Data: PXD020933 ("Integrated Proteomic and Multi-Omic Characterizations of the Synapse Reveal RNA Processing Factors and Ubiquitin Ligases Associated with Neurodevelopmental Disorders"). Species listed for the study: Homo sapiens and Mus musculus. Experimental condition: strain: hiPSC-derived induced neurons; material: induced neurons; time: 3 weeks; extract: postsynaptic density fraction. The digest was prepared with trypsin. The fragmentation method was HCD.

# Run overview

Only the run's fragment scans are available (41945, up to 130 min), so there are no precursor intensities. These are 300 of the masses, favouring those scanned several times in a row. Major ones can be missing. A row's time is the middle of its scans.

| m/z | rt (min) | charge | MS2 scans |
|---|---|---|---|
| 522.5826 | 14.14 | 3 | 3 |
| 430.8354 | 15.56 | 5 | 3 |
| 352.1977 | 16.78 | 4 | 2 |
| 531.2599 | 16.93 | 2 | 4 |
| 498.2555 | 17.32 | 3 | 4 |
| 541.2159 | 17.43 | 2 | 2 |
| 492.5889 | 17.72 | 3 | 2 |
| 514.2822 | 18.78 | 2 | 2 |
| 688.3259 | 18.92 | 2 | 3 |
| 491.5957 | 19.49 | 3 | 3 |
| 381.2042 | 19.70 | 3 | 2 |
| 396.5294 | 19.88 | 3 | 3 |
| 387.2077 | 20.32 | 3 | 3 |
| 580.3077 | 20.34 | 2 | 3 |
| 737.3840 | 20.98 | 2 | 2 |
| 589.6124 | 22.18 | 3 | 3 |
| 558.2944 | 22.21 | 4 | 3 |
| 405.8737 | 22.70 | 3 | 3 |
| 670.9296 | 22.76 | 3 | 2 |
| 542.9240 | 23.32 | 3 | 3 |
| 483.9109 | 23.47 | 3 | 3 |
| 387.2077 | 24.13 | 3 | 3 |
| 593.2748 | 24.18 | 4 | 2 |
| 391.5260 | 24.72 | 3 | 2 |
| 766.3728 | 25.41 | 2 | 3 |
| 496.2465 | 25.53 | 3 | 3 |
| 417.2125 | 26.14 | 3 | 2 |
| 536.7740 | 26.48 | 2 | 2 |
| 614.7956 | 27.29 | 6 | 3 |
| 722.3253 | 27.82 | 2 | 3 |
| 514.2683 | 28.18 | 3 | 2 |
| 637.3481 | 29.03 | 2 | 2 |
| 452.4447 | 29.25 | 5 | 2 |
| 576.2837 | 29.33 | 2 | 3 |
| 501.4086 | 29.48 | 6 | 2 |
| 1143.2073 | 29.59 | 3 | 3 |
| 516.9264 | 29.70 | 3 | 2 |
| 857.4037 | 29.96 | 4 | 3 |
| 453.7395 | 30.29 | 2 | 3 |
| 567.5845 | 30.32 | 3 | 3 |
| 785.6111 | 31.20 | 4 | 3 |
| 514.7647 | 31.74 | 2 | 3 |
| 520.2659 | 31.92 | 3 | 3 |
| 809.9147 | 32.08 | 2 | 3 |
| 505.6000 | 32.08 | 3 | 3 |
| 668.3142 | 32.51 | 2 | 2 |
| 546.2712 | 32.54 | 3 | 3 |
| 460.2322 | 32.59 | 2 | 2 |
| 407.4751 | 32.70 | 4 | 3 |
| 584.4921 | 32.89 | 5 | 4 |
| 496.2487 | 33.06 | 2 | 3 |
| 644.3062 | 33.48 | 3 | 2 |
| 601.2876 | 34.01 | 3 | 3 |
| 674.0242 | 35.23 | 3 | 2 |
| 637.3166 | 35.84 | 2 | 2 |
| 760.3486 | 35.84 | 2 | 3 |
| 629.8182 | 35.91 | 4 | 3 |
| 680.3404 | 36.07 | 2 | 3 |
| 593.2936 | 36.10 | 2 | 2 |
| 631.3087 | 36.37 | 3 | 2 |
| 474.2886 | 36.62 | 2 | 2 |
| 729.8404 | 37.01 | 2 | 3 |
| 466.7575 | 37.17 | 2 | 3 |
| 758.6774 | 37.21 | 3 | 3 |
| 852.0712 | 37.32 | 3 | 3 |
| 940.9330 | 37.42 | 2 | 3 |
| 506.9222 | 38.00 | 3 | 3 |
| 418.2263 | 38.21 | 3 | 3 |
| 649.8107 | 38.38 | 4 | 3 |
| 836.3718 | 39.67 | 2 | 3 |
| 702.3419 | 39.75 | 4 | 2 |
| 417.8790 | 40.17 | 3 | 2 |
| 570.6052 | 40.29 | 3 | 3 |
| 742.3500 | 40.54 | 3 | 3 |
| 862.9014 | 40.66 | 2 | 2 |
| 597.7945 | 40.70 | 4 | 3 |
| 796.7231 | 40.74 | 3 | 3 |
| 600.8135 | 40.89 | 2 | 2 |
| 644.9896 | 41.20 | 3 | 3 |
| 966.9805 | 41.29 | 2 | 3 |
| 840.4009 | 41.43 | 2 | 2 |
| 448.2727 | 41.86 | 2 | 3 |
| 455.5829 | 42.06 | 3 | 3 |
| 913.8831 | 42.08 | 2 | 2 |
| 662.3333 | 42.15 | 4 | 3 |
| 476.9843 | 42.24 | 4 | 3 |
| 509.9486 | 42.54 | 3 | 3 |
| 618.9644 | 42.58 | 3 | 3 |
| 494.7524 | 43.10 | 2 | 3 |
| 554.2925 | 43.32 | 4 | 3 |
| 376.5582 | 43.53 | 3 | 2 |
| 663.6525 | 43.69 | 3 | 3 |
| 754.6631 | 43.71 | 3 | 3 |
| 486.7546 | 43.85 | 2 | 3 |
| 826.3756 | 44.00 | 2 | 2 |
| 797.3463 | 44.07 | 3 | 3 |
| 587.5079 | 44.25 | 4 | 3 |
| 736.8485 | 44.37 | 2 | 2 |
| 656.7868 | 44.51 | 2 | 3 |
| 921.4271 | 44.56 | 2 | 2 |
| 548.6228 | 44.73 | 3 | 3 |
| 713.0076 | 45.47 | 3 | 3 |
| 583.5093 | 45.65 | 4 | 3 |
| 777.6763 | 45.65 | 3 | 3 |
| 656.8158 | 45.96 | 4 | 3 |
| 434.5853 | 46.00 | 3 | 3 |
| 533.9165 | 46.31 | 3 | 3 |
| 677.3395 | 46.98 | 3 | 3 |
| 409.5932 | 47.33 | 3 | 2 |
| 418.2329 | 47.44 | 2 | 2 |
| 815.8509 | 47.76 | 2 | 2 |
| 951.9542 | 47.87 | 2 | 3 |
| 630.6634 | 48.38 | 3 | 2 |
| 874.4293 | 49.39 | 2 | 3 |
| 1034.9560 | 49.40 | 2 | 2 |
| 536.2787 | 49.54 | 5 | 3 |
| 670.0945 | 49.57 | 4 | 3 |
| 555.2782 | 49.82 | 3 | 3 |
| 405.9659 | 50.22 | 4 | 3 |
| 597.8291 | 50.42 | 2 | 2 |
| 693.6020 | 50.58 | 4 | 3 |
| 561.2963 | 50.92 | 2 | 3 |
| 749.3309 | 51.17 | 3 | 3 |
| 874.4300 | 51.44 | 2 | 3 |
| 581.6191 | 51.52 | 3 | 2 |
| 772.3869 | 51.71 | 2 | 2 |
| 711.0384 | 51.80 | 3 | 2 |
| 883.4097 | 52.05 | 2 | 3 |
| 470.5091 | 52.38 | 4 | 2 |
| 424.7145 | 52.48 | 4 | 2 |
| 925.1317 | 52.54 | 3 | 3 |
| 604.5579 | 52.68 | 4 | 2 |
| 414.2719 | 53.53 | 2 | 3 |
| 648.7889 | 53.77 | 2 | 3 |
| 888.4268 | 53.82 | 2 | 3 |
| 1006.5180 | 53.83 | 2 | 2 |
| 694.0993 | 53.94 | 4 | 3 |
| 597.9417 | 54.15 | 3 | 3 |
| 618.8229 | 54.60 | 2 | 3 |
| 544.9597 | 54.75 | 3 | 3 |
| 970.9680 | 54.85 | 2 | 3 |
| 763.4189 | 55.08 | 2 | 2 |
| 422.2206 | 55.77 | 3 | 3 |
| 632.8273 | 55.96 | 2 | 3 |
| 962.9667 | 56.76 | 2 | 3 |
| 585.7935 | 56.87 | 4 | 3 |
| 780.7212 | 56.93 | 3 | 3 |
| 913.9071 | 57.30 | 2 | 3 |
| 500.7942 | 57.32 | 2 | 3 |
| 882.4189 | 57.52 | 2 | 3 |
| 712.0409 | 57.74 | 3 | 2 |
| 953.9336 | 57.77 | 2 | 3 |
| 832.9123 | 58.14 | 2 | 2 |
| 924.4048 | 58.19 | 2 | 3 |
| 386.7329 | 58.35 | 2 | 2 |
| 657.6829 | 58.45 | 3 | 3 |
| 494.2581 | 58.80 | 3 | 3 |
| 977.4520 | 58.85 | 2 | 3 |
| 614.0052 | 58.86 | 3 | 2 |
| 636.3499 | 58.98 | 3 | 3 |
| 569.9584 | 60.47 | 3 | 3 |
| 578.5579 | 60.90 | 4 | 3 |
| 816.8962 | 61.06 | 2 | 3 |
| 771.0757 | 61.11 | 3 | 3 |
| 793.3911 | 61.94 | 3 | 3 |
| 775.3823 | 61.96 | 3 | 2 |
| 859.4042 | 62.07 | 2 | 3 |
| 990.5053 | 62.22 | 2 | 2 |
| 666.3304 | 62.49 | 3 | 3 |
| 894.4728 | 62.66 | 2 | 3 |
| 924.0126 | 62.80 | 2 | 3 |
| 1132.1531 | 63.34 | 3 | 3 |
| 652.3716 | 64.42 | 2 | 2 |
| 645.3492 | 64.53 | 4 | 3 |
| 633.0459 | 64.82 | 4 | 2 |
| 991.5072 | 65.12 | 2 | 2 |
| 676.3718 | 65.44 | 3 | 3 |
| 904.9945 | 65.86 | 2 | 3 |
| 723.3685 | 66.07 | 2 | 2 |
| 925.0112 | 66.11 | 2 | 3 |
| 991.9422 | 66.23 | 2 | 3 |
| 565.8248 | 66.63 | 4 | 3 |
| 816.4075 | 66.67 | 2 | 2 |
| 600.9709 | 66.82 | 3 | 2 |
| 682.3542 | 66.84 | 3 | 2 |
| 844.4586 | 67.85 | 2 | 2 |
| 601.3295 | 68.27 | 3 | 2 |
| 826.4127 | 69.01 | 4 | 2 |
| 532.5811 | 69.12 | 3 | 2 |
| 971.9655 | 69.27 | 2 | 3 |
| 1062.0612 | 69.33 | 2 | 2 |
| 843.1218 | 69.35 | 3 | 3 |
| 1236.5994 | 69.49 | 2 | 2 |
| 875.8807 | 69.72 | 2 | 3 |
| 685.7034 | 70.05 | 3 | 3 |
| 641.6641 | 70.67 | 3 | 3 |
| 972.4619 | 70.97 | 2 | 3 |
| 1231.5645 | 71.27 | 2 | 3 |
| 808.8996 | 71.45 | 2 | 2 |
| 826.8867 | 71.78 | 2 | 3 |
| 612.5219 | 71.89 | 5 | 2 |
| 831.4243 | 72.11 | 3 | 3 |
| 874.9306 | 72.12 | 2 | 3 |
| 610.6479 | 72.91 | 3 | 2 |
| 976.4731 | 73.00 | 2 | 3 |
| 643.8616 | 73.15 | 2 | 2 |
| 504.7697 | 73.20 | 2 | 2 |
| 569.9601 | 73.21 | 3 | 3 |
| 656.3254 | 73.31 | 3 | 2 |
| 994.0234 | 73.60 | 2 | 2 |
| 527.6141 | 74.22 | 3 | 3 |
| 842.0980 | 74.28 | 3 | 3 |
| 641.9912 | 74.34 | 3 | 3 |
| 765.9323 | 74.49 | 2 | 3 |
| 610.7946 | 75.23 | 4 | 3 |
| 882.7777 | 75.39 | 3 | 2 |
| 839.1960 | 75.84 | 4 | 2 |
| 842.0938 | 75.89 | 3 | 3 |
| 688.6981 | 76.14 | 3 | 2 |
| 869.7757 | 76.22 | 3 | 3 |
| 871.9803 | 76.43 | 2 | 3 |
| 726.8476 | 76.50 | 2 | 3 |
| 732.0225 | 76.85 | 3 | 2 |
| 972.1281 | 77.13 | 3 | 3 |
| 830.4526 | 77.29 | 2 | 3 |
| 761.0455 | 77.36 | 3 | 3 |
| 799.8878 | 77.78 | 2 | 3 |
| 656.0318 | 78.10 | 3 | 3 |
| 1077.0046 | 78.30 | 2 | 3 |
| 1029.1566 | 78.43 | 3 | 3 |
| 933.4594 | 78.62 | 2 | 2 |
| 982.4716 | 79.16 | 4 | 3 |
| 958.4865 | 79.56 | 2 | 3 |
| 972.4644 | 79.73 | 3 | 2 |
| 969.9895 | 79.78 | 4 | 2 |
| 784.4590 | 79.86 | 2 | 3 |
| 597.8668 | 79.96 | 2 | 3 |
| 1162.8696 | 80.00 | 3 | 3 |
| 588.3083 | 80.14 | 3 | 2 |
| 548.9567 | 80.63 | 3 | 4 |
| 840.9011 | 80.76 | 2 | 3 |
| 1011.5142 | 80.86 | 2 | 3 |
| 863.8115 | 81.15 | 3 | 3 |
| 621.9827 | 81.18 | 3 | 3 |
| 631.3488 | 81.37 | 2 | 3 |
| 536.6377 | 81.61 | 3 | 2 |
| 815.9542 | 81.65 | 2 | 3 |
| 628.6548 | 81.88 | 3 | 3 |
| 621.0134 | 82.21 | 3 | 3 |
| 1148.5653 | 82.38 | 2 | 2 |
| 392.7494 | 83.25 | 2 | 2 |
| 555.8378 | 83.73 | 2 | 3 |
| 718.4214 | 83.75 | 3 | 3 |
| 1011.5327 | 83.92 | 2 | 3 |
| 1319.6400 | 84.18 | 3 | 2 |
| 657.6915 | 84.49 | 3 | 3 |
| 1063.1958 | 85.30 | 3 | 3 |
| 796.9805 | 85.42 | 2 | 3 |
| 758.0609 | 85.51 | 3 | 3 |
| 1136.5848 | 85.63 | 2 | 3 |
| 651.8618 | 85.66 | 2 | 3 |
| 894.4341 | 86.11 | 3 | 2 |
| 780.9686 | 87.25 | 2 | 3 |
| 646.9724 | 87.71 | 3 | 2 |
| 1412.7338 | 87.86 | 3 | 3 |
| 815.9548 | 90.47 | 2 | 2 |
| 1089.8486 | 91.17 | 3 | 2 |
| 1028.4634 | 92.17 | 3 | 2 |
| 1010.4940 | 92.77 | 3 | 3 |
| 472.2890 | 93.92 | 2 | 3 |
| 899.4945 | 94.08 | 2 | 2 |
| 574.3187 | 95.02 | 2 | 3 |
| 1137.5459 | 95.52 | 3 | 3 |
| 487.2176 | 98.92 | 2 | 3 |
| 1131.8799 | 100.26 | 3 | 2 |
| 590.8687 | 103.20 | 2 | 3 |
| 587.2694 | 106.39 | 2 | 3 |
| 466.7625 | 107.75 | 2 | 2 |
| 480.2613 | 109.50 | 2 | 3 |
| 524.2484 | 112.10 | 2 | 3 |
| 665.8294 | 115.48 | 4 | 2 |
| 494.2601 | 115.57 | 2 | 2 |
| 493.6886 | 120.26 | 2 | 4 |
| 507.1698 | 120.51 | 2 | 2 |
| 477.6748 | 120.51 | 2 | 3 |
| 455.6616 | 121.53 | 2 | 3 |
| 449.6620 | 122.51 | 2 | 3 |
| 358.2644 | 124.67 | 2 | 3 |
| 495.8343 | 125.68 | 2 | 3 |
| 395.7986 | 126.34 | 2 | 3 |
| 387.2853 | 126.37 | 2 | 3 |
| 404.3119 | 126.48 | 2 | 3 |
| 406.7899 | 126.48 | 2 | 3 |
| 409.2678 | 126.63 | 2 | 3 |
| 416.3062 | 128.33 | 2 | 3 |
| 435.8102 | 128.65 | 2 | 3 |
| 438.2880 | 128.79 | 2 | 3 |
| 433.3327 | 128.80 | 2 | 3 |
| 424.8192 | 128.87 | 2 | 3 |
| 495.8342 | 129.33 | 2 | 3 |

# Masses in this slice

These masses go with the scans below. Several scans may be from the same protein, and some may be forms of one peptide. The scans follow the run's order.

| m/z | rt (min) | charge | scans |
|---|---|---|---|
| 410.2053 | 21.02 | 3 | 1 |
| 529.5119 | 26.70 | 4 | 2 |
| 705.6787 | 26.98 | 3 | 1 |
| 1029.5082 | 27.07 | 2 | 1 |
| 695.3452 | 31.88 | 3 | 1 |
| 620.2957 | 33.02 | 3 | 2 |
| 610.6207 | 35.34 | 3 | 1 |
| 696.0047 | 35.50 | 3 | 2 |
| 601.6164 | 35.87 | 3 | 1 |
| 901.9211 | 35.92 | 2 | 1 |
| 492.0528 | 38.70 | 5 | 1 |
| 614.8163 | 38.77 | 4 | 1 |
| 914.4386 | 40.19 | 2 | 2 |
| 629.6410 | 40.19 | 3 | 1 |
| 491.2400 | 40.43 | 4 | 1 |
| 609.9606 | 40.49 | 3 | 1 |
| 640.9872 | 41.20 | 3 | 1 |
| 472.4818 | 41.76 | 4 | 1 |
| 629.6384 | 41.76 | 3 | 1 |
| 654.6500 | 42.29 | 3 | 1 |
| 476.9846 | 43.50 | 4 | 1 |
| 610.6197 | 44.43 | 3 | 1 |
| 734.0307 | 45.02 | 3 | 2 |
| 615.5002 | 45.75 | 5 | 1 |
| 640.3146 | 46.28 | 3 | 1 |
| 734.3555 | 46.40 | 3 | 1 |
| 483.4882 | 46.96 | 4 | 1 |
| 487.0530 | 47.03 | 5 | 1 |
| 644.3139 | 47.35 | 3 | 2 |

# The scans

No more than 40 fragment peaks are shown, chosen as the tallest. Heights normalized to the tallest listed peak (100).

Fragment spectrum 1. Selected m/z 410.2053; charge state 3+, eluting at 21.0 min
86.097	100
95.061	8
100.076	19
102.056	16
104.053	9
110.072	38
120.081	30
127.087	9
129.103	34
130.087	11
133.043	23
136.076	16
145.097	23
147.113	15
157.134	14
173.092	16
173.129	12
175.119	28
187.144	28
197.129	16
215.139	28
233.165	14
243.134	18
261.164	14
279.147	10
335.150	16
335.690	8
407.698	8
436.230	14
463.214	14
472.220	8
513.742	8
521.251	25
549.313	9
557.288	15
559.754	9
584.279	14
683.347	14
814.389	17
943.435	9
Fragment ions: y1+ = 147.113; y4+ = 584.279; y5+ = 683.347; y6+ = 814.389; y6++ = 407.698; y7+ = 943.435; y7++ = 472.220; b2+ = 173.092; y1-H2O+ = 129.103; y1-NH3+ = 130.087; y7-H2O++ = 463.214; a2+ = 145.097; TL-CO internal = 187.144; TL-H2O internal = 197.129; TL internal = 215.139; LE internal = 243.134; imm L/I = 86.097; imm E = 102.056; imm M = 104.053; imm H = 110.072
Putative peptide: ATLEMVNH(cam)EK (prob. 70%)

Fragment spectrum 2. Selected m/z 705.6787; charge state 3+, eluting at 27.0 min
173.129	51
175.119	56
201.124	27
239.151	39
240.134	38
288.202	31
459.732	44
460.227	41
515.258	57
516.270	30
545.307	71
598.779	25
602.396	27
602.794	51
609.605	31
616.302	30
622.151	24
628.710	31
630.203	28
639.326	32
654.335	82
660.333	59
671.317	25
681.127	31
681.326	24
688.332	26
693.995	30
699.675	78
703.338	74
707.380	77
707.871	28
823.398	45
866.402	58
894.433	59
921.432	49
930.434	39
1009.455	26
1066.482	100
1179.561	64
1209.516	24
Fragment ions: y1+ = 175.119; y2+ = 288.202; y4+ = 545.307; y5+ = 660.333; y6+ = 823.398; y7+ = 894.433; y8+ = 1009.455; y9+ = 1066.482; y10+ = 1179.561; y12-NH3++ = 681.326; y16-NH3++ = 921.432; b2-H2O+ = 239.151; b2-NH3+ = 240.134; b8-H2O++ = 459.732; b8-NH3++ = 460.227; b9-H2O++ = 516.270; b11-NH3++ = 602.794; prec-H2O+++ = 699.675
Putative peptide: QKQASH(cam)AQLGDAYDQEIR (prob. 65%)

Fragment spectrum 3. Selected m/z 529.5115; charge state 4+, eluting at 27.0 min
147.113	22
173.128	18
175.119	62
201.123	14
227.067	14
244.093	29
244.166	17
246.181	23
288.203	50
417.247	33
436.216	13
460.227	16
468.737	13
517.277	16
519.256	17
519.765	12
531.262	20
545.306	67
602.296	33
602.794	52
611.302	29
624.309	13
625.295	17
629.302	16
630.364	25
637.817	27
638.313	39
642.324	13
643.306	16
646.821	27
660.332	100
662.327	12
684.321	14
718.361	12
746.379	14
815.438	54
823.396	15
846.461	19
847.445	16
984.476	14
Fragment ions: y1+ = 175.119; y2+ = 288.203; y3+ = 417.247; y4+ = 545.306; y5+ = 660.332; y6+ = 823.396; b8++ = 468.737; b11++ = 611.302; b12++ = 646.821; y5-H2O+ = 642.324; y5-NH3+ = 643.306; b8-NH3++ = 460.227; b11-H2O++ = 602.296; b11-NH3++ = 602.794; b12-H2O++ = 637.817; b12-NH3++ = 638.313; DQ internal = 244.093
Putative peptide: QKQASH(cam)AQLGDAYDQEIR (prob. 15%) / (cam)-QKQASHAQLGDAYDQEIR (prob. 10%) / QK(cam)QASHAQLGDAYDQEIR (prob. 10%)

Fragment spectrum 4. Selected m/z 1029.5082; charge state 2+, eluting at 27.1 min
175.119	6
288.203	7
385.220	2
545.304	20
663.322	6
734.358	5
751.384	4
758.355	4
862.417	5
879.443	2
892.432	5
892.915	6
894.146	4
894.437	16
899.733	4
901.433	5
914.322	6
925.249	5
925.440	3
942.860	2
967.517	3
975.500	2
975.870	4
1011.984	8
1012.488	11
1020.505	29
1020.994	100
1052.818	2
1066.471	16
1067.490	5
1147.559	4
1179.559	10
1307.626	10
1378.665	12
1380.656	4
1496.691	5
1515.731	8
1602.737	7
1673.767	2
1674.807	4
Fragment ions: y1+ = 175.119; y2+ = 288.203; y4+ = 545.304; y7+ = 894.437; y9+ = 1066.471; y10+ = 1179.559; y11+ = 1307.626; y12+ = 1378.665; y13+ = 1515.731; y13++ = 758.355; y14+ = 1602.737; y15+ = 1673.767; y16++ = 901.433; b3+ = 385.220; b7+ = 751.384; b8+ = 879.443; y16-H2O++ = 892.432; y16-NH3++ = 892.915; b6-NH3+ = 663.322; b7-NH3+ = 734.358; b8-NH3+ = 862.417; b9-NH3+ = 975.500; b11-NH3+ = 1147.559; b13-H2O+ = 1380.656; b14-NH3+ = 1496.691; prec-H2O++ = 1020.505; prec-NH3++ = 1020.994
Putative peptide: QKQASHAQLGDAYDQEIR (prob. 99%)

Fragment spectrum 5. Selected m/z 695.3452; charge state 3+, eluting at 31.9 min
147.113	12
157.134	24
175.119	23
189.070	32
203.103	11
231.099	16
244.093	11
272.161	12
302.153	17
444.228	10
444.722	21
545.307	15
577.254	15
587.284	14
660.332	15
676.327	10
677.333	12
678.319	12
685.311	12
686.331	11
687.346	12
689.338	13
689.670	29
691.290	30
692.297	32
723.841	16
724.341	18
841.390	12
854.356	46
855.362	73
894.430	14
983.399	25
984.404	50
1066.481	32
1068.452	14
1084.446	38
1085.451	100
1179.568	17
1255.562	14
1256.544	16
Fragment ions: none
Putative peptide: not identified

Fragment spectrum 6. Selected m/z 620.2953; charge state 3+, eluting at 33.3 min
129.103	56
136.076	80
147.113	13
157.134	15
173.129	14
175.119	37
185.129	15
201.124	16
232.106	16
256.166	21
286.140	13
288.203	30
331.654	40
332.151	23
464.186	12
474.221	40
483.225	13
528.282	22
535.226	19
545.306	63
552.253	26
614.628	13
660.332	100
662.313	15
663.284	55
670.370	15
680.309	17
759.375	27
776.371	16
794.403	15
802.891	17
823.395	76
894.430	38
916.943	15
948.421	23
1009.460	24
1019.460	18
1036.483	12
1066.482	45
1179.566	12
Against scan 4, this peptide measures about 199.14 Da lighter. The peaks in common include that scan's y1+, y2+, y4+, y7+, y9+ and y10+. Moved by the same mass: scan 4's b7+ to 552.253 (b5+ here), b8+ to 680.309 (b6+ here).
Fragment ions: y1+ = 175.119; y2+ = 288.203; y4+ = 545.306; y5+ = 660.332; y6+ = 823.395; y7+ = 894.430; y8+ = 1009.460; y9+ = 1066.482; y10+ = 1179.566; b5+ = 552.253; b6+ = 680.309; b9++ = 483.225; b10+ = 1036.483; y4-NH3+ = 528.282; b4-NH3+ = 464.186; b4-H2O++ = 232.106; b5-NH3+ = 535.226; b6-NH3+ = 663.284; b6-H2O++ = 331.654; b7-NH3+ = 776.371; b9-NH3+ = 948.421; b9-H2O++ = 474.221; b10-NH3+ = 1019.460; LGD internal = 286.140; imm Y = 136.076
Putative peptide: QASH(cam)AQLGDAYDQEIR (prob. 70%)

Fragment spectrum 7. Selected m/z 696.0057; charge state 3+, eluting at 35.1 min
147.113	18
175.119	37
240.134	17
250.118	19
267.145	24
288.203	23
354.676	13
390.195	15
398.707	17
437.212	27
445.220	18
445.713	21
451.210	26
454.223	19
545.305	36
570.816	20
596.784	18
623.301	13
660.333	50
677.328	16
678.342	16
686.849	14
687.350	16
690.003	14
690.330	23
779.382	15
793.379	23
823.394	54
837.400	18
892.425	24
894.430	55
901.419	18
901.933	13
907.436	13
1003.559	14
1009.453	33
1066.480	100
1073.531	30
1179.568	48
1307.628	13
Compared with scan 4, this peptide measures about 27.99 Da heavier. Shared peaks include that scan's y1+, y2+, y4+, y7+, y9+, y10+, y11+ and y16++. Shifted by that mass: that scan's b7+ to 779.382, b8+ to 907.436.
Fragment ions: y1+ = 175.119; y2+ = 288.203; y4+ = 545.305; y5+ = 660.333; y6+ = 823.394; y7+ = 894.430; y8+ = 1009.453; y9+ = 1066.480; y10+ = 1179.568; y11+ = 1307.628; y15++ = 837.400; y16++ = 901.419; b6++ = 354.676; b7+ = 779.382; b7++ = 390.195; b8+ = 907.436; b8++ = 454.223; b11++ = 596.784; y16-H2O++ = 892.425; b2-H2O+ = 267.145; b8-H2O++ = 445.220; b8-NH3++ = 445.713; b12-H2O++ = 623.301; prec-H2O+++ = 690.003; prec-NH3+++ = 690.330
Putative peptide: (fo)-QKQASHAQLGDAYDQEIR (prob. 80%) / QK(fo)QASHAQLGDAYDQEIR (prob. 5%)

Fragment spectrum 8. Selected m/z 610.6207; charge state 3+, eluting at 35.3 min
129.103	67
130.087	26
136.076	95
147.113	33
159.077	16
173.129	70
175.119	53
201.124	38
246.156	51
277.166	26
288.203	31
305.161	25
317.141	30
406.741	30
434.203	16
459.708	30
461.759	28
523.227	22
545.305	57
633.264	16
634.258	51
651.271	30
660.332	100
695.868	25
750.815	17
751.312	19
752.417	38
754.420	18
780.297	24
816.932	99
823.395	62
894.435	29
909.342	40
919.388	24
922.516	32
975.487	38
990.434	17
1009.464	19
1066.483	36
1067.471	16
Against scan 4, this peptide measures about 228.16 Da lighter. Shared peaks include that scan's y1+, y2+, y4+, y7+ and y9+. Shifted by that mass: scan 4's b7+ to 523.227 (b5+ here).
Fragment ions: y1+ = 175.119; y2+ = 288.203; y4+ = 545.305; y5+ = 660.332; y6+ = 823.395; y7+ = 894.435; y8+ = 1009.464; y9+ = 1066.483; b5+ = 523.227; b6-NH3+ = 634.258; b6-H2O++ = 317.141; b9-NH3+ = 919.388; b9-H2O++ = 459.708; b10-NH3+ = 990.434; imm Y = 136.076
Putative peptide: QAS(fo)HAQLGDAYDQEIR (prob. 65%) / (fo)-QASHAQLGDAYDQEIR (prob. 20%)

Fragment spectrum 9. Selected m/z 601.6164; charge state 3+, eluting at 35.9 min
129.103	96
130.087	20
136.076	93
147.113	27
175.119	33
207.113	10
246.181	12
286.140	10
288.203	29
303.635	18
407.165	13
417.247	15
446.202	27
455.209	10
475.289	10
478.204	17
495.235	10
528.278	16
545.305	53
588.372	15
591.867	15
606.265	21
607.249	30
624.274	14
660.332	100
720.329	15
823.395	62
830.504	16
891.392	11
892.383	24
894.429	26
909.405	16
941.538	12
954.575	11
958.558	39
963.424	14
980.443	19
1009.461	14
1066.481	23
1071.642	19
Compared with scan 4, the neutral mass is about 255.17 Da lighter. The peaks in common include that scan's y1+, y2+, y4+, y7+ and y9+. Moved by the same mass: scan 4's b8+ to 624.274 (b6+ here).
Fragment ions: y1+ = 175.119; y2+ = 288.203; y3+ = 417.247; y4+ = 545.305; y5+ = 660.332; y6+ = 823.395; y7+ = 894.429; y8+ = 1009.461; y9+ = 1066.481; b5+ = 495.235; b6+ = 624.274; b9+ = 909.405; b9++ = 455.209; b10+ = 980.443; y4-NH3+ = 528.278; b4-NH3+ = 407.165; b5-NH3+ = 478.204; b6-H2O+ = 606.265; b6-NH3+ = 607.249; b6-H2O++ = 303.635; b7-NH3+ = 720.329; b9-H2O+ = 891.392; b9-NH3+ = 892.383; b9-H2O++ = 446.202; b10-NH3+ = 963.424; LGD internal = 286.140; imm Y = 136.076
Putative peptide: QASHAQ(deam)LGDAYDQEIR (prob. 98%)

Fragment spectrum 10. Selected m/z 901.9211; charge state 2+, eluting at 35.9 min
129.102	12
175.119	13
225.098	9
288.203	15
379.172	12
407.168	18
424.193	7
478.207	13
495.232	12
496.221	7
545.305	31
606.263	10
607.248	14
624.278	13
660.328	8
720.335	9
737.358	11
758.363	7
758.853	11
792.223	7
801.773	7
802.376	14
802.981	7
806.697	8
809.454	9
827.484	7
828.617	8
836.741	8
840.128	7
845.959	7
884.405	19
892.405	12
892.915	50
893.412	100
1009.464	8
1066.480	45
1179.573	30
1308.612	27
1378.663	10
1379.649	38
Same neutral mass as scan 9, at another charge and at about the same time. Shared peaks include scan 9's b5+, b6+, y1+, y2+, y4+, y5+, y8+ and y9+.
Fragment ions: y1+ = 175.119; y2+ = 288.203; y4+ = 545.305; y5+ = 660.328; y8+ = 1009.464; y9+ = 1066.480; y10+ = 1179.573; y11+ = 1308.612; y12+ = 1379.649; y13++ = 758.853; y14++ = 802.376; b4+ = 424.193; b5+ = 495.232; b6+ = 624.278; b7+ = 737.358; y8-H2O++ = 496.221; b4-NH3+ = 407.168; b5-NH3+ = 478.207; b6-H2O+ = 606.263; b6-NH3+ = 607.248; b7-NH3+ = 720.335; prec-H2O++ = 892.915; prec-NH3++ = 893.412; SH internal = 225.098
Putative peptide: QASHAQ(deam)LGDAYDQEIR (prob. 99%)

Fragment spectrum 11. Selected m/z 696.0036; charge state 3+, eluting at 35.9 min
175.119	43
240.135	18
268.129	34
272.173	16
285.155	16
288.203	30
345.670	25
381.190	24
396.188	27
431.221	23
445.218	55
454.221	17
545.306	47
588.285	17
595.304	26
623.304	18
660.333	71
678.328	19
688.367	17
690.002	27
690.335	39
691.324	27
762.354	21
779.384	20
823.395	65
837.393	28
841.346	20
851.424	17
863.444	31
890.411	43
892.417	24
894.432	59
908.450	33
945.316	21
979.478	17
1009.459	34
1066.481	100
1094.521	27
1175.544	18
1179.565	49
Against scan 4, the neutral mass is about 27.99 Da heavier. Shared peaks include that scan's y1+, y2+, y4+, y7+, y9+ and y10+. Moved by the same mass: scan 4's b7+ to 779.384.
Fragment ions: y1+ = 175.119; y2+ = 288.203; y4+ = 545.306; y5+ = 660.333; y6+ = 823.395; y7+ = 894.432; y8+ = 1009.459; y9+ = 1066.481; y10+ = 1179.565; y15++ = 837.393; y17++ = 979.478; b2+ = 285.155; b7+ = 779.384; b8++ = 454.221; y16-H2O++ = 892.417; b2-NH3+ = 268.129; b3-NH3+ = 396.188; b6-NH3+ = 691.324; b6-H2O++ = 345.670; b7-NH3+ = 762.354; b7-H2O++ = 381.190; b8-NH3+ = 890.411; b8-H2O++ = 445.218; b11-NH3+ = 1175.544; b12-H2O++ = 623.304; prec-H2O+++ = 690.002; prec-NH3+++ = 690.335
Putative peptide: QK(fo)QASHAQLGDAYDQEIR (prob. 70%) / (fo)-QKQASHAQLGDAYDQEIR (prob. 15%)

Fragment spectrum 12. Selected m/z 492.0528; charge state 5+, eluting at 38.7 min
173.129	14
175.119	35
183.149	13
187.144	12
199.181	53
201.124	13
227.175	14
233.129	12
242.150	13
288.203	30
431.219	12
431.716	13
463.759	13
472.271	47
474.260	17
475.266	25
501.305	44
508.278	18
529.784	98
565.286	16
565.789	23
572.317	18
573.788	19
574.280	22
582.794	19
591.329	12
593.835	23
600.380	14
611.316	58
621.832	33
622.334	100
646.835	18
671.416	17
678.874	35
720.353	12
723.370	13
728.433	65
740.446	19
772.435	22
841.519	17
Fragment ions: y1+ = 175.119; y2+ = 288.203; y7++ = 472.271; y8++ = 529.784; y9++ = 611.316; y10++ = 646.835; b11++ = 582.794; y7-NH3++ = 463.759; b8-H2O++ = 431.219; b8-NH3++ = 431.716; b11-H2O++ = 573.788; b11-NH3++ = 574.280
Putative peptide: QKQASHAQLGDAYDQEIRELR (prob. 90%)

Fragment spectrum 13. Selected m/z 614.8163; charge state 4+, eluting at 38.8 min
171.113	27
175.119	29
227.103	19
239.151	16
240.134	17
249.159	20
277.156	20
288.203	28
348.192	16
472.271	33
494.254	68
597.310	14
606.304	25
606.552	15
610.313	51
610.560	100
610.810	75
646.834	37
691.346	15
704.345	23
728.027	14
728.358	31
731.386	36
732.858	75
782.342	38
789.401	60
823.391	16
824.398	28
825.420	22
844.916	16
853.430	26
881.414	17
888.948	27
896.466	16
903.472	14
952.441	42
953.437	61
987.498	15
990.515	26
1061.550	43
Same neutral mass as scan 12, at another charge and at about the same time. The peaks in common include scan 12's y1+, y2+, y7++ and y10++.
Fragment ions: y1+ = 175.119; y2+ = 288.203; y7++ = 472.271; y10++ = 646.834; y11++ = 704.345; y12++ = 732.858; y13++ = 789.401; y14++ = 853.430; y15++ = 888.948; y18+++ = 691.346; y14-NH3++ = 844.916; b2-H2O+ = 239.151; b2-NH3+ = 240.134; prec-H2O++++ = 610.313; prec-NH3++++ = 610.560; LG internal = 171.113; prec-NH3++++ M+1 = 610.810
Putative peptide: QKQASHAQLGDAYDQEIRELR (prob. 99%)

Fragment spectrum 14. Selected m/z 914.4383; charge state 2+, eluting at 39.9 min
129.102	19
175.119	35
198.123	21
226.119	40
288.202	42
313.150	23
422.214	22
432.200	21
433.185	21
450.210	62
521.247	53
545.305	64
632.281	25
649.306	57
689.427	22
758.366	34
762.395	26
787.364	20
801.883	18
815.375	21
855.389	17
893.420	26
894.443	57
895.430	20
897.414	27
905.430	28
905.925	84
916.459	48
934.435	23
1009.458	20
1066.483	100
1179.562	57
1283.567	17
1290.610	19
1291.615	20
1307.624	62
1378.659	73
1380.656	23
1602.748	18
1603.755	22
Compared with scan 10, the neutral mass is about 25.03 Da heavier. The peaks in common include that scan's y1+, y2+, y4+, y8+, y9+ and y10+. Shifted by that mass: that scan's b6+ to 649.306, b7+ to 762.395.
Fragment ions: y1+ = 175.119; y2+ = 288.202; y4+ = 545.305; y7+ = 894.443; y8+ = 1009.458; y9+ = 1066.483; y10+ = 1179.562; y11+ = 1307.624; y12+ = 1378.659; y13++ = 758.366; y14+ = 1602.748; y14++ = 801.883; b2+ = 226.119; b3+ = 313.150; b4+ = 450.210; b5+ = 521.247; b6+ = 649.306; b7+ = 762.395; b9+ = 934.435; b12+ = 1283.567; y11-NH3+ = 1290.610; b4-H2O+ = 432.200; b4-NH3+ = 433.185; b6-NH3+ = 632.281; a2+ = 198.123; a4+ = 422.214; prec-H2O++ = 905.430; prec-NH3++ = 905.925; y11-NH3+ M+1 = 1291.615; y14+ M+1 = 1603.755
Putative peptide: (+26)-QASHAQLGDAYDQEIR (prob. 85%)

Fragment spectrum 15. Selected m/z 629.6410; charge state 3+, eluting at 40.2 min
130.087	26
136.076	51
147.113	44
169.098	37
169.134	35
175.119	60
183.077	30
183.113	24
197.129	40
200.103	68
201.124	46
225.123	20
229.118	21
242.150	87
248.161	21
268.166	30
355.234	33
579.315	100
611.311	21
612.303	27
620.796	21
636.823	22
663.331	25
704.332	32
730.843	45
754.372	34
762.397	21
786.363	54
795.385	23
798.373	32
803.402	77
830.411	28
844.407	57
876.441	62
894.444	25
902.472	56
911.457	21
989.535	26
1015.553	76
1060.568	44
Fragment ions: y1+ = 175.119; y6+ = 798.373; y7+ = 911.457; y12++ = 730.843; y14++ = 844.407; b2+ = 200.103; y13-NH3++ = 786.363; b2-NH3+ = 183.077
Putative peptide: AQVQLD(-h2o)SDHLEEDIHR (prob. 15%) / AQVQLDSD(-h2o)HLEEDIHR (prob. 15%)

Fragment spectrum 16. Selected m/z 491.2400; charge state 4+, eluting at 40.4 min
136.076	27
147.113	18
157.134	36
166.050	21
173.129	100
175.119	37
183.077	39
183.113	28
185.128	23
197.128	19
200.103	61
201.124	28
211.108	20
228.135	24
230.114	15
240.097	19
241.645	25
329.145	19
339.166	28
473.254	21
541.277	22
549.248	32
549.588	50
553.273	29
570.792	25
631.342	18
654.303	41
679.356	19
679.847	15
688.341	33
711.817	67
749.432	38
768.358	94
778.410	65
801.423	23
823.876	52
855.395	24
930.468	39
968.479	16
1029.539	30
Fragment ions: y1+ = 175.119; y3++ = 241.645; y6+ = 855.395; y7+ = 968.479; y8++ = 553.273; y10++ = 654.303; y11++ = 711.817; y12++ = 768.358; b2+ = 200.103; y13-NH3++ = 823.876; b2-NH3+ = 183.077
Putative peptide: AQVQLDSDHLEEDIH(cam)R (prob. 70%)

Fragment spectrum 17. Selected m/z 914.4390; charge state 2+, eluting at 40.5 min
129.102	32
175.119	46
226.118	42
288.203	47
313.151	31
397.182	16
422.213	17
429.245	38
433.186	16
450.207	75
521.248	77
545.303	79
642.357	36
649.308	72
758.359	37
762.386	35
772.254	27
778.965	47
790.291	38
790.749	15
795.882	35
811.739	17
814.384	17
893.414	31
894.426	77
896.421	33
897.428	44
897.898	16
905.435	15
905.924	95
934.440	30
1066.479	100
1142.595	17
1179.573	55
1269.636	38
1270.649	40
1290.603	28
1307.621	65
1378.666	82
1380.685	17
The same precursor as scan 14. Shared peaks include scan 14's y2+, y4+, y7+, y9+, y10+, y11+, y12+ and y13++.
Fragment ions: y1+ = 175.119; y2+ = 288.203; y4+ = 545.303; y7+ = 894.426; y9+ = 1066.479; y10+ = 1179.573; y11+ = 1307.621; y12+ = 1378.666; y13++ = 758.359; b2+ = 226.118; b3+ = 313.151; b4+ = 450.207; b5+ = 521.248; b6+ = 649.308; b7+ = 762.386; b9+ = 934.440; y11-NH3+ = 1290.603; b4-NH3+ = 433.186; a4+ = 422.213; prec-H2O++ = 905.435; prec-NH3++ = 905.924
Putative peptide: (+26)-QASHAQLGDAYDQEIR (prob. 90%)

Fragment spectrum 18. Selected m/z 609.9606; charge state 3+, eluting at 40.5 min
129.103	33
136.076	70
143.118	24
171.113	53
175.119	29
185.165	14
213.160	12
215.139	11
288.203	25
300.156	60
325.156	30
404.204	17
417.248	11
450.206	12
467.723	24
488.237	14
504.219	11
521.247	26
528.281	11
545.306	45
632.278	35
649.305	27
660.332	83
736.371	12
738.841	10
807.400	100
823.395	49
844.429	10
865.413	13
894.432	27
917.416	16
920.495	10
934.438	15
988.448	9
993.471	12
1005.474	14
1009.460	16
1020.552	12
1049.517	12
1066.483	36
Same neutral mass as scan 14, at another charge. Recurring here: that scan's b6+, b9+, y1+, y2+, y4+, y7+, y8+ and y9+.
Fragment ions: y1+ = 175.119; y2+ = 288.203; y3+ = 417.248; y4+ = 545.306; y5+ = 660.332; y6+ = 823.395; y7+ = 894.432; y8+ = 1009.460; y9+ = 1066.483; b4+ = 450.206; b5+ = 521.247; b6+ = 649.305; b6++ = 325.156; b9+ = 934.438; b9++ = 467.723; b10+ = 1005.474; y4-NH3+ = 528.281; b5-NH3+ = 504.219; b6-NH3+ = 632.278; b9-NH3+ = 917.416; b10-NH3+ = 988.448; LG-CO internal = 143.118; LG internal = 171.113; imm Y = 136.076
Putative peptide: (+26)-QASHAQLGDAYDQEIR (prob. 55%)

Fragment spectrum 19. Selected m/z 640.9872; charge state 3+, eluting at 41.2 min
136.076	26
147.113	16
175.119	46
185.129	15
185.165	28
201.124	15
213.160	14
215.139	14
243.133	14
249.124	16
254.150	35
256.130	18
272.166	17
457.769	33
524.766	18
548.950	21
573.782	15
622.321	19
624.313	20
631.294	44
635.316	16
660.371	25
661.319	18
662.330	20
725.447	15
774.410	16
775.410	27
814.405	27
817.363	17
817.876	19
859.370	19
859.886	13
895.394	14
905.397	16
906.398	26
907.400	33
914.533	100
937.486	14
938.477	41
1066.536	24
Fragment ions: y1+ = 175.119; y6+ = 660.371; y7+ = 775.410; y14+++ = 548.950; b9++ = 573.782; b10++ = 631.294; y14-NH3++ = 814.405; a2+ = 249.124; prec-NH3+++ = 635.316
Putative peptide: FEEEARLRDDTEAAIR (prob. 90%)

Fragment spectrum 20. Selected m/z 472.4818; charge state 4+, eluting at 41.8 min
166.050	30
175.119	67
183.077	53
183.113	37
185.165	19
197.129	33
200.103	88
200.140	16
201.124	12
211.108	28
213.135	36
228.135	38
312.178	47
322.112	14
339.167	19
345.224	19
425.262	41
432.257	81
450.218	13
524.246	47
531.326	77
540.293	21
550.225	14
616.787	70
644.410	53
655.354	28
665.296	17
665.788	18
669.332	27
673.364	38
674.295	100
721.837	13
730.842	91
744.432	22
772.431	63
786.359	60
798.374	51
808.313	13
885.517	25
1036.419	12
Fragment ions: y1+ = 175.119; y2+ = 312.178; y3+ = 425.262; y3++ = 213.135; y4+ = 540.293; y5+ = 669.332; y6+ = 798.374; y10++ = 616.787; y11++ = 674.295; y12++ = 730.842; b2+ = 200.103; y12-H2O++ = 721.837; y13-NH3++ = 786.359; b2-NH3+ = 183.077; QV-CO internal = 200.140; QV internal = 228.135; SD(-h2o)H internal = 322.112
Putative peptide: AQVQLDSD(-h2o)HLEEDIHR (prob. 70%) / AQVQLDS(-h2o)DHLEEDIHR (prob. 15%)

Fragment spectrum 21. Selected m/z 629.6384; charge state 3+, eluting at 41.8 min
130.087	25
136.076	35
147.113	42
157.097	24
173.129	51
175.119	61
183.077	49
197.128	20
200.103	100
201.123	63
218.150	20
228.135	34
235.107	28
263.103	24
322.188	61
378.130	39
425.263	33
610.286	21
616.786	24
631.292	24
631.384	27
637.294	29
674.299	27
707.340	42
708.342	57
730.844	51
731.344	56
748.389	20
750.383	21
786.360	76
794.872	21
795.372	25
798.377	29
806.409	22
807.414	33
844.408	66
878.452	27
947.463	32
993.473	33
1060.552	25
Fragment ions: y1+ = 175.119; y3+ = 425.263; y6+ = 798.377; y10++ = 616.786; y11++ = 674.299; y12++ = 730.844; y13++ = 794.872; y14++ = 844.408; b2+ = 200.103; y13-NH3++ = 786.360; b2-NH3+ = 183.077; y12++ M+1 = 731.344; y13++ M+1 = 795.372
Putative peptide: AQVQLDSD(-h2o)HLEEDIHR (prob. 30%) / AQVQLDS(-h2o)DHLEEDIHR (prob. 5%)

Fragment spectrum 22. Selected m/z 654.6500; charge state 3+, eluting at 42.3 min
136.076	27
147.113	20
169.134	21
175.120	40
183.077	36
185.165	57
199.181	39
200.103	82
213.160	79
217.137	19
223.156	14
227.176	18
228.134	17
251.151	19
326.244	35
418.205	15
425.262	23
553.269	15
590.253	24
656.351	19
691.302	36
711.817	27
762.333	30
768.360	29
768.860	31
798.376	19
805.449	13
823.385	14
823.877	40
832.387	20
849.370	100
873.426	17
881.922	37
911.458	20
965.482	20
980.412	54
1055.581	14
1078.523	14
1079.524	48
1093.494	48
Fragment ions: y1+ = 175.120; y3+ = 425.262; y6+ = 798.376; y7+ = 911.458; y8++ = 553.269; y12++ = 768.360; y13++ = 832.387; y14++ = 881.922; b2+ = 200.103; y13-H2O++ = 823.385; y13-NH3++ = 823.877; b2-NH3+ = 183.077; y12++ M+1 = 768.860
Putative peptide: AQVQLDSDH(cam)LEEDIHR (prob. 90%)

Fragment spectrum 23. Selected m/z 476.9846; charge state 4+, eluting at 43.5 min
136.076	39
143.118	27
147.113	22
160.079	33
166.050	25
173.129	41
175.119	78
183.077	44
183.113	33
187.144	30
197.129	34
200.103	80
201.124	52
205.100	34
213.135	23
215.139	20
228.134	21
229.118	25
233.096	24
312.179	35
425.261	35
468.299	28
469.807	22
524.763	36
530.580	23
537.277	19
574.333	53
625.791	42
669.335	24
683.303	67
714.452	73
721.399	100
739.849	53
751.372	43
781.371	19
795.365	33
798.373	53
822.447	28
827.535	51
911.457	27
Relative to scan 22, this peptide measures about 57.02 Da lighter. Shared peaks include that scan's b2+, y1+, y3+, y6+ and y7+. Moved by the same mass, divided by the ion's charge: scan 22's y8++ to 524.763, y12++ to 739.849.
Fragment ions: y1+ = 175.119; y2+ = 312.179; y3+ = 425.261; y3++ = 213.135; y5+ = 669.335; y6+ = 798.373; y7+ = 911.457; y8++ = 524.763; y10++ = 625.791; y11++ = 683.303; y12++ = 739.849; b2+ = 200.103; y13-NH3++ = 795.365; b2-NH3+ = 183.077; LD-CO internal = 201.124; QV internal = 228.134; LD internal = 229.118
Putative peptide: AQVQLDSDHLEEDIHR (prob. 99%)

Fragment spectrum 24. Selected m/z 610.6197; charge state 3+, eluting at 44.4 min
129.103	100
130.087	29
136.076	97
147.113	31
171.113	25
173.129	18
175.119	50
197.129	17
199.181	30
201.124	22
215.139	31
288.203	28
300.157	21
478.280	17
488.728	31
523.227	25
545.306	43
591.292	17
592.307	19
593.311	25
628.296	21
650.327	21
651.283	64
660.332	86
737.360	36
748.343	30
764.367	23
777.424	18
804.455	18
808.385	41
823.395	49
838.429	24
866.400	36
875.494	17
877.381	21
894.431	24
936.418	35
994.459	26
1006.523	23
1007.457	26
Relative to scan 17, the neutral mass is about 1.97 Da heavier. The peaks in common include scan 17's y1+, y2+, y4+ and y7+. Moved by the same mass: that scan's b5+ to 523.227, b6+ to 651.283, b7+ to 764.367, b9+ to 936.418.
Fragment ions: y1+ = 175.119; y2+ = 288.203; y4+ = 545.306; y5+ = 660.332; y6+ = 823.395; y7+ = 894.431; b5+ = 523.227; b6+ = 651.283; b7+ = 764.367; b9+ = 936.418; b10+ = 1007.457; LG internal = 171.113; imm Y = 136.076
Putative peptide: (fo)-QASHAQLGDAYDQEIR (prob. 75%) / QAS(fo)HAQLGDAYDQEIR (prob. 15%)

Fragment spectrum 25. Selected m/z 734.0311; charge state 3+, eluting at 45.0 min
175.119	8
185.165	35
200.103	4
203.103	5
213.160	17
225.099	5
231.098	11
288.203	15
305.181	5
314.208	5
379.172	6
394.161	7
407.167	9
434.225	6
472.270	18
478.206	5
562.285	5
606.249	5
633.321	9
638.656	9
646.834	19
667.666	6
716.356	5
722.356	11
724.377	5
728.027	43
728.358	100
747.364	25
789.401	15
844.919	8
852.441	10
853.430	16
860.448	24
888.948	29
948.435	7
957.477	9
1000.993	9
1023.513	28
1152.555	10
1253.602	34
Compared with scan 12, the neutral mass is about 256.16 Da lighter. Recurring here: scan 12's y1+, y2+, y7++ and y10++.
Fragment ions: y1+ = 175.119; y2+ = 288.203; y7++ = 472.270; y10++ = 646.834; y13++ = 789.401; y14++ = 853.430; y15++ = 888.948; y16++ = 957.477; y16+++ = 638.656; y17++ = 1000.993; y17+++ = 667.666; b2+ = 200.103; y14-NH3++ = 844.919; b4-NH3+ = 407.167; b5-NH3+ = 478.206; b17-NH3++ = 948.435; prec-H2O+++ = 728.027; prec-NH3+++ = 728.358; SH internal = 225.099
Putative peptide: QASHAQLGDAYDQEIRELR (prob. 99%)

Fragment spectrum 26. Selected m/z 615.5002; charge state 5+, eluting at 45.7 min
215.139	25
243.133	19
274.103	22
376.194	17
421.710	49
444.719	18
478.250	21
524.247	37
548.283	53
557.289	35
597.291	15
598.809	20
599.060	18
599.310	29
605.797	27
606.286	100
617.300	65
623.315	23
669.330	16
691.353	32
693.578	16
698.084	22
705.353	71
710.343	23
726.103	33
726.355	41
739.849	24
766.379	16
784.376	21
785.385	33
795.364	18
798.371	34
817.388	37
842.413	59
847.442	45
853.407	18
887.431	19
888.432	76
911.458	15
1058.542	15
Against scan 23, this peptide measures about 1168.56 Da heavier. Shared peaks include scan 23's y5+, y6+, y7+ and y12++.
Fragment ions: y5+ = 669.330; y6+ = 798.371; y7+ = 911.458; y12++ = 739.849; y14++ = 853.407; y13-NH3++ = 795.364
Putative peptide: ATLEM(ox)VNHEKAQVQLDSDHLEEDIHR (prob. 60%)

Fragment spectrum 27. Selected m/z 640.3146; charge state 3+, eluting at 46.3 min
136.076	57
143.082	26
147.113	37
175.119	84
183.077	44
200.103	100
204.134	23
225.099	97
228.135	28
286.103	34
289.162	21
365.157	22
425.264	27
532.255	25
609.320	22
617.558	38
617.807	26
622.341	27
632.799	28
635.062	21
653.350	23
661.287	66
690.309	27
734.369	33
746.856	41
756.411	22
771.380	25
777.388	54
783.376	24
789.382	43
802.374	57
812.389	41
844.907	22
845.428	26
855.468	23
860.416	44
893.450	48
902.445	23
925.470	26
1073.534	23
Fragment ions: y1+ = 175.119; y3+ = 425.264; y6+ = 812.389; y7+ = 925.470; y10++ = 632.799; y11++ = 690.309; y12++ = 746.856; y14++ = 860.416; b2+ = 200.103; y13-NH3++ = 802.374; b2-NH3+ = 183.077
Putative peptide: AQVQLDSDHLE(me)EDIHR (prob. 40%) / AQVQLDSDHLEE(me)DIHR (prob. 40%) / AQVQLDSDHLEED(me)IHR (prob. 10%)

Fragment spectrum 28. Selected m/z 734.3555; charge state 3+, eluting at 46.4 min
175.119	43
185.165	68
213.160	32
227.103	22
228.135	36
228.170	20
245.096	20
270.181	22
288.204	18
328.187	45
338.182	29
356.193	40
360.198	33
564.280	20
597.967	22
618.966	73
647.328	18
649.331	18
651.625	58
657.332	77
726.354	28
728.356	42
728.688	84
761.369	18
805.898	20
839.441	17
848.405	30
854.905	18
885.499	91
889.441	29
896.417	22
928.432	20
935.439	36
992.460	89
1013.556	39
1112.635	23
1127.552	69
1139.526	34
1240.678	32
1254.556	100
Against scan 25, this peptide measures about 0.97 Da heavier. Recurring here: that scan's y1+ and y2+. Shifted by that mass, divided by the ion's charge: that scan's y10++ to 647.328, y15++ to 889.441.
Fragment ions: y1+ = 175.119; y2+ = 288.204; y10++ = 647.328; y15++ = 889.441; prec-H2O+++ = 728.356; prec-NH3+++ = 728.688
Putative peptide: QASHAQLGDAYDQ(deam)EIRELR (prob. 50%)

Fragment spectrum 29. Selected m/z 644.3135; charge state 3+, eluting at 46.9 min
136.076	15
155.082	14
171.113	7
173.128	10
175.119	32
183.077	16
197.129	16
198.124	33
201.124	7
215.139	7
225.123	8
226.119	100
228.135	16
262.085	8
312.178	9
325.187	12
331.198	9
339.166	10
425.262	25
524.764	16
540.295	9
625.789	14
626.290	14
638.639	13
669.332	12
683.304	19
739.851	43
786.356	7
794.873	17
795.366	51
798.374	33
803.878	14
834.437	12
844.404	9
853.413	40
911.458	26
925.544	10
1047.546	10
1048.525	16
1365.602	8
Against scan 23, this peptide measures about 26.01 Da heavier. Recurring here: scan 23's y3+, y5+, y6+, y7+, y8++, y10++, y11++ and y12++. Moved by the same mass: scan 23's b2+ to 226.119.
Fragment ions: y1+ = 175.119; y2+ = 312.178; y3+ = 425.262; y4+ = 540.295; y5+ = 669.332; y6+ = 798.374; y7+ = 911.458; y8+ = 1048.525; y8++ = 524.764; y10++ = 625.789; y11+ = 1365.602; y11++ = 683.304; y12++ = 739.851; y13++ = 803.878; y14++ = 853.413; b2+ = 226.119; b3+ = 325.187; y13-H2O++ = 794.873; y13-NH3++ = 795.366; y14-H2O++ = 844.404; a2+ = 198.124; prec-NH3+++ = 638.639; QV internal = 228.135; y10++ M+1 = 626.290
Putative peptide: (+26)-AQVQLDSDHLEEDIHR (prob. 85%)

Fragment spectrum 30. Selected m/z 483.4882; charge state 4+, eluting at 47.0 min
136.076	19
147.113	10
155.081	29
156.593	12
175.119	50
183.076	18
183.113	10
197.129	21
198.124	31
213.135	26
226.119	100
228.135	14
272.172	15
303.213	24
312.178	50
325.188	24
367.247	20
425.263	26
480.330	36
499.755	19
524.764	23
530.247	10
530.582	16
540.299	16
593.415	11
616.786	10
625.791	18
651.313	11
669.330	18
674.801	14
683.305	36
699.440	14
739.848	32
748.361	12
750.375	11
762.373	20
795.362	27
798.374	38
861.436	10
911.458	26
The same neutral mass as scan 29, at another charge and at about the same time. Shared peaks include scan 29's y3+, y5+, y6+, y7+, y8++, y10++, y11++ and y12++.
Fragment ions: y1+ = 175.119; y2+ = 312.178; y2++ = 156.593; y3+ = 425.263; y3++ = 213.135; y5+ = 669.330; y6+ = 798.374; y7+ = 911.458; y8++ = 524.764; y10++ = 625.791; y11++ = 683.305; y12++ = 739.848; b2+ = 226.119; b3+ = 325.188; y10-H2O++ = 616.786; y13-NH3++ = 795.362; b7-H2O+ = 750.375; a2+ = 198.124; QV internal = 228.135
Putative peptide: (+26)-AQVQLDSDHLEEDIHR (prob. 85%)

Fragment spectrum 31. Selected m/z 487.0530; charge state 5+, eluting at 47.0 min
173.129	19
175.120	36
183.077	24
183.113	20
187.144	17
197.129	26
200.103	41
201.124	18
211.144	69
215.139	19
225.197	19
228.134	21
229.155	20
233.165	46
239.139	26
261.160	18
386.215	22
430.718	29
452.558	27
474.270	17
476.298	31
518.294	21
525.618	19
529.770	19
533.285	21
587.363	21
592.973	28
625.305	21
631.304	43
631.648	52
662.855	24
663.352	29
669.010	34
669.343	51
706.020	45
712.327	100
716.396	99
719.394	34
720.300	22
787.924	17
Compared with scan 22, this peptide measures about 469.30 Da heavier. Shared peaks include that scan's b2+ and y1+. Moved by the same mass, divided by the ion's charge: scan 22's y8++ to 787.924 (y12++ here).
Fragment ions: y1+ = 175.120; y7++ = 476.298; y10++ = 662.855; y11++ = 719.394; y12++ = 787.924; y12+++ = 525.618; y14+++ = 592.973; y16+++ = 669.010; b2+ = 200.103; b2-NH3+ = 183.077; y10++ M+1 = 663.352; y16+++ M+1 = 669.343
Putative peptide: AQVQLDSDHLEEDIHRLKER (prob. 90%)

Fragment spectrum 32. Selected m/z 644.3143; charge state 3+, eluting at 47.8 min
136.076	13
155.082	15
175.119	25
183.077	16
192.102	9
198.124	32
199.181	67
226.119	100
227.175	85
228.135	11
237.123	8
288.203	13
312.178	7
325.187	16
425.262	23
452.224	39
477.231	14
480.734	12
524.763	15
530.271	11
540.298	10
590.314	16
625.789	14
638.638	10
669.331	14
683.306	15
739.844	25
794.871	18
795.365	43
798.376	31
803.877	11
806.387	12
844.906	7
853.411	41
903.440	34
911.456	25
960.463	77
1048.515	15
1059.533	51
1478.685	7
Same precursor as scan 29. Recurring here: that scan's y7+, y8+, y8++, y10++, y11++, y12++, y13++ and y14++.
Fragment ions: y1+ = 175.119; y2+ = 312.178; y3+ = 425.262; y5+ = 669.331; y6+ = 798.376; y7+ = 911.456; y8+ = 1048.515; y8++ = 524.763; y10++ = 625.789; y11++ = 683.306; y12+ = 1478.685; y12++ = 739.844; y13++ = 803.877; y14++ = 853.411; b2+ = 226.119; b3+ = 325.187; y13-H2O++ = 794.871; y13-NH3++ = 795.365; y14-NH3++ = 844.906; a2+ = 198.124; prec-NH3+++ = 638.638; QV internal = 228.135
Putative peptide: (+26)-AQVQLDSDHLEEDIHR (prob. 80%)

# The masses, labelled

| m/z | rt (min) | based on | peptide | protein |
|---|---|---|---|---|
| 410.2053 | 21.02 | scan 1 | ATLEMVNH(cam)EK (uncertain) | NEFM, if the peptide is right |
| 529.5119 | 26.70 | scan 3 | QKQASH(cam)AQLGDAYDQEIR (only a guess) | NEFM, if the peptide is right |
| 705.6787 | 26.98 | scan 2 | QKQASH(cam)AQLGDAYDQEIR (uncertain) | NEFM, if the peptide is right |
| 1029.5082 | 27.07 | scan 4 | QKQASHAQLGDAYDQEIR | NEFM |
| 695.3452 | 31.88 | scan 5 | unknown | - |
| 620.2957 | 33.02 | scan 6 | QASH(cam)AQLGDAYDQEIR (uncertain) | NEFM, if the peptide is right |
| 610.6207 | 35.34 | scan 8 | QAS(fo)HAQLGDAYDQEIR (site uncertain) | NEFM |
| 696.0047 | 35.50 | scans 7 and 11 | (fo)-QKQASHAQLGDAYDQEIR (site uncertain) | NEFM |
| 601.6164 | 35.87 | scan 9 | QASHAQ(deam)LGDAYDQEIR | NEFM |
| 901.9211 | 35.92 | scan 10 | QASHAQ(deam)LGDAYDQEIR | NEFM |
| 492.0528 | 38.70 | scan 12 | QKQASHAQLGDAYDQEIRELR | NEFM |
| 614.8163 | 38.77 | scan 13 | QKQASHAQLGDAYDQEIRELR | NEFM |
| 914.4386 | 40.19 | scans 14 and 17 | (+26)-QASHAQLGDAYDQEIR | NEFM |
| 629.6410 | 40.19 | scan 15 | AQVQLD(-h2o)SDHLEEDIHR (only a guess) | NEFM, if the peptide is right |
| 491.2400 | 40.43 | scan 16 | AQVQLDSDHLEEDIH(cam)R (uncertain) | NEFM, if the peptide is right |
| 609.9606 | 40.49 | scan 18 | (+26)-QASHAQLGDAYDQEIR (uncertain) | NEFM, if the peptide is right |
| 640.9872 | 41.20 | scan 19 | FEEEARLRDDTEAAIR | NEFM |
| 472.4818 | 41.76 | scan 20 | AQVQLDSD(-h2o)HLEEDIHR (site uncertain) | NEFM |
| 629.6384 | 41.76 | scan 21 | AQVQLDSD(-h2o)HLEEDIHR (only a guess) | NEFM, if the peptide is right |
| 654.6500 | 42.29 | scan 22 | AQVQLDSDH(cam)LEEDIHR | NEFM |
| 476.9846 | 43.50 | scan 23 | AQVQLDSDHLEEDIHR | NEFM |
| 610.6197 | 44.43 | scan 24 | (fo)-QASHAQLGDAYDQEIR (site uncertain) | NEFM |
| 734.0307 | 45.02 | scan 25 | QASHAQLGDAYDQEIRELR | NEFM |
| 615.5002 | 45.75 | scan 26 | ATLEM(ox)VNHEKAQVQLDSDHLEEDIHR (uncertain) | NEFM, if the peptide is right |
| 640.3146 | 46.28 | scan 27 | AQVQLDSDHLE(me)EDIHR (site uncertain) | NEFM |
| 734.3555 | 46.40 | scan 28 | QASHAQLGDAYDQ(deam)EIRELR (uncertain) | NEFM, if the peptide is right |
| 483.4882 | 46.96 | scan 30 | (+26)-AQVQLDSDHLEEDIHR | NEFM |
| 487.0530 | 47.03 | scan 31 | AQVQLDSDHLEEDIHRLKER | NEFM |
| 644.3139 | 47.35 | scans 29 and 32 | (+26)-AQVQLDSDHLEEDIHR | NEFM |

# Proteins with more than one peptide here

- Scans 4, 7, 8, 9, 10, 11, 12, 13, 14, 17, 19, 20, 22, 23, 24, 25, 27, 29, 30 and 31: 7 peptides of Neurofilament medium polypeptide (NEFM, P07197). These scans cover residues 138-158 and 169-204 of its 916 residues. Scans 1, 2, 3, 6, 15, 16, 18, 21, 26, 28 and 32 may belong here too.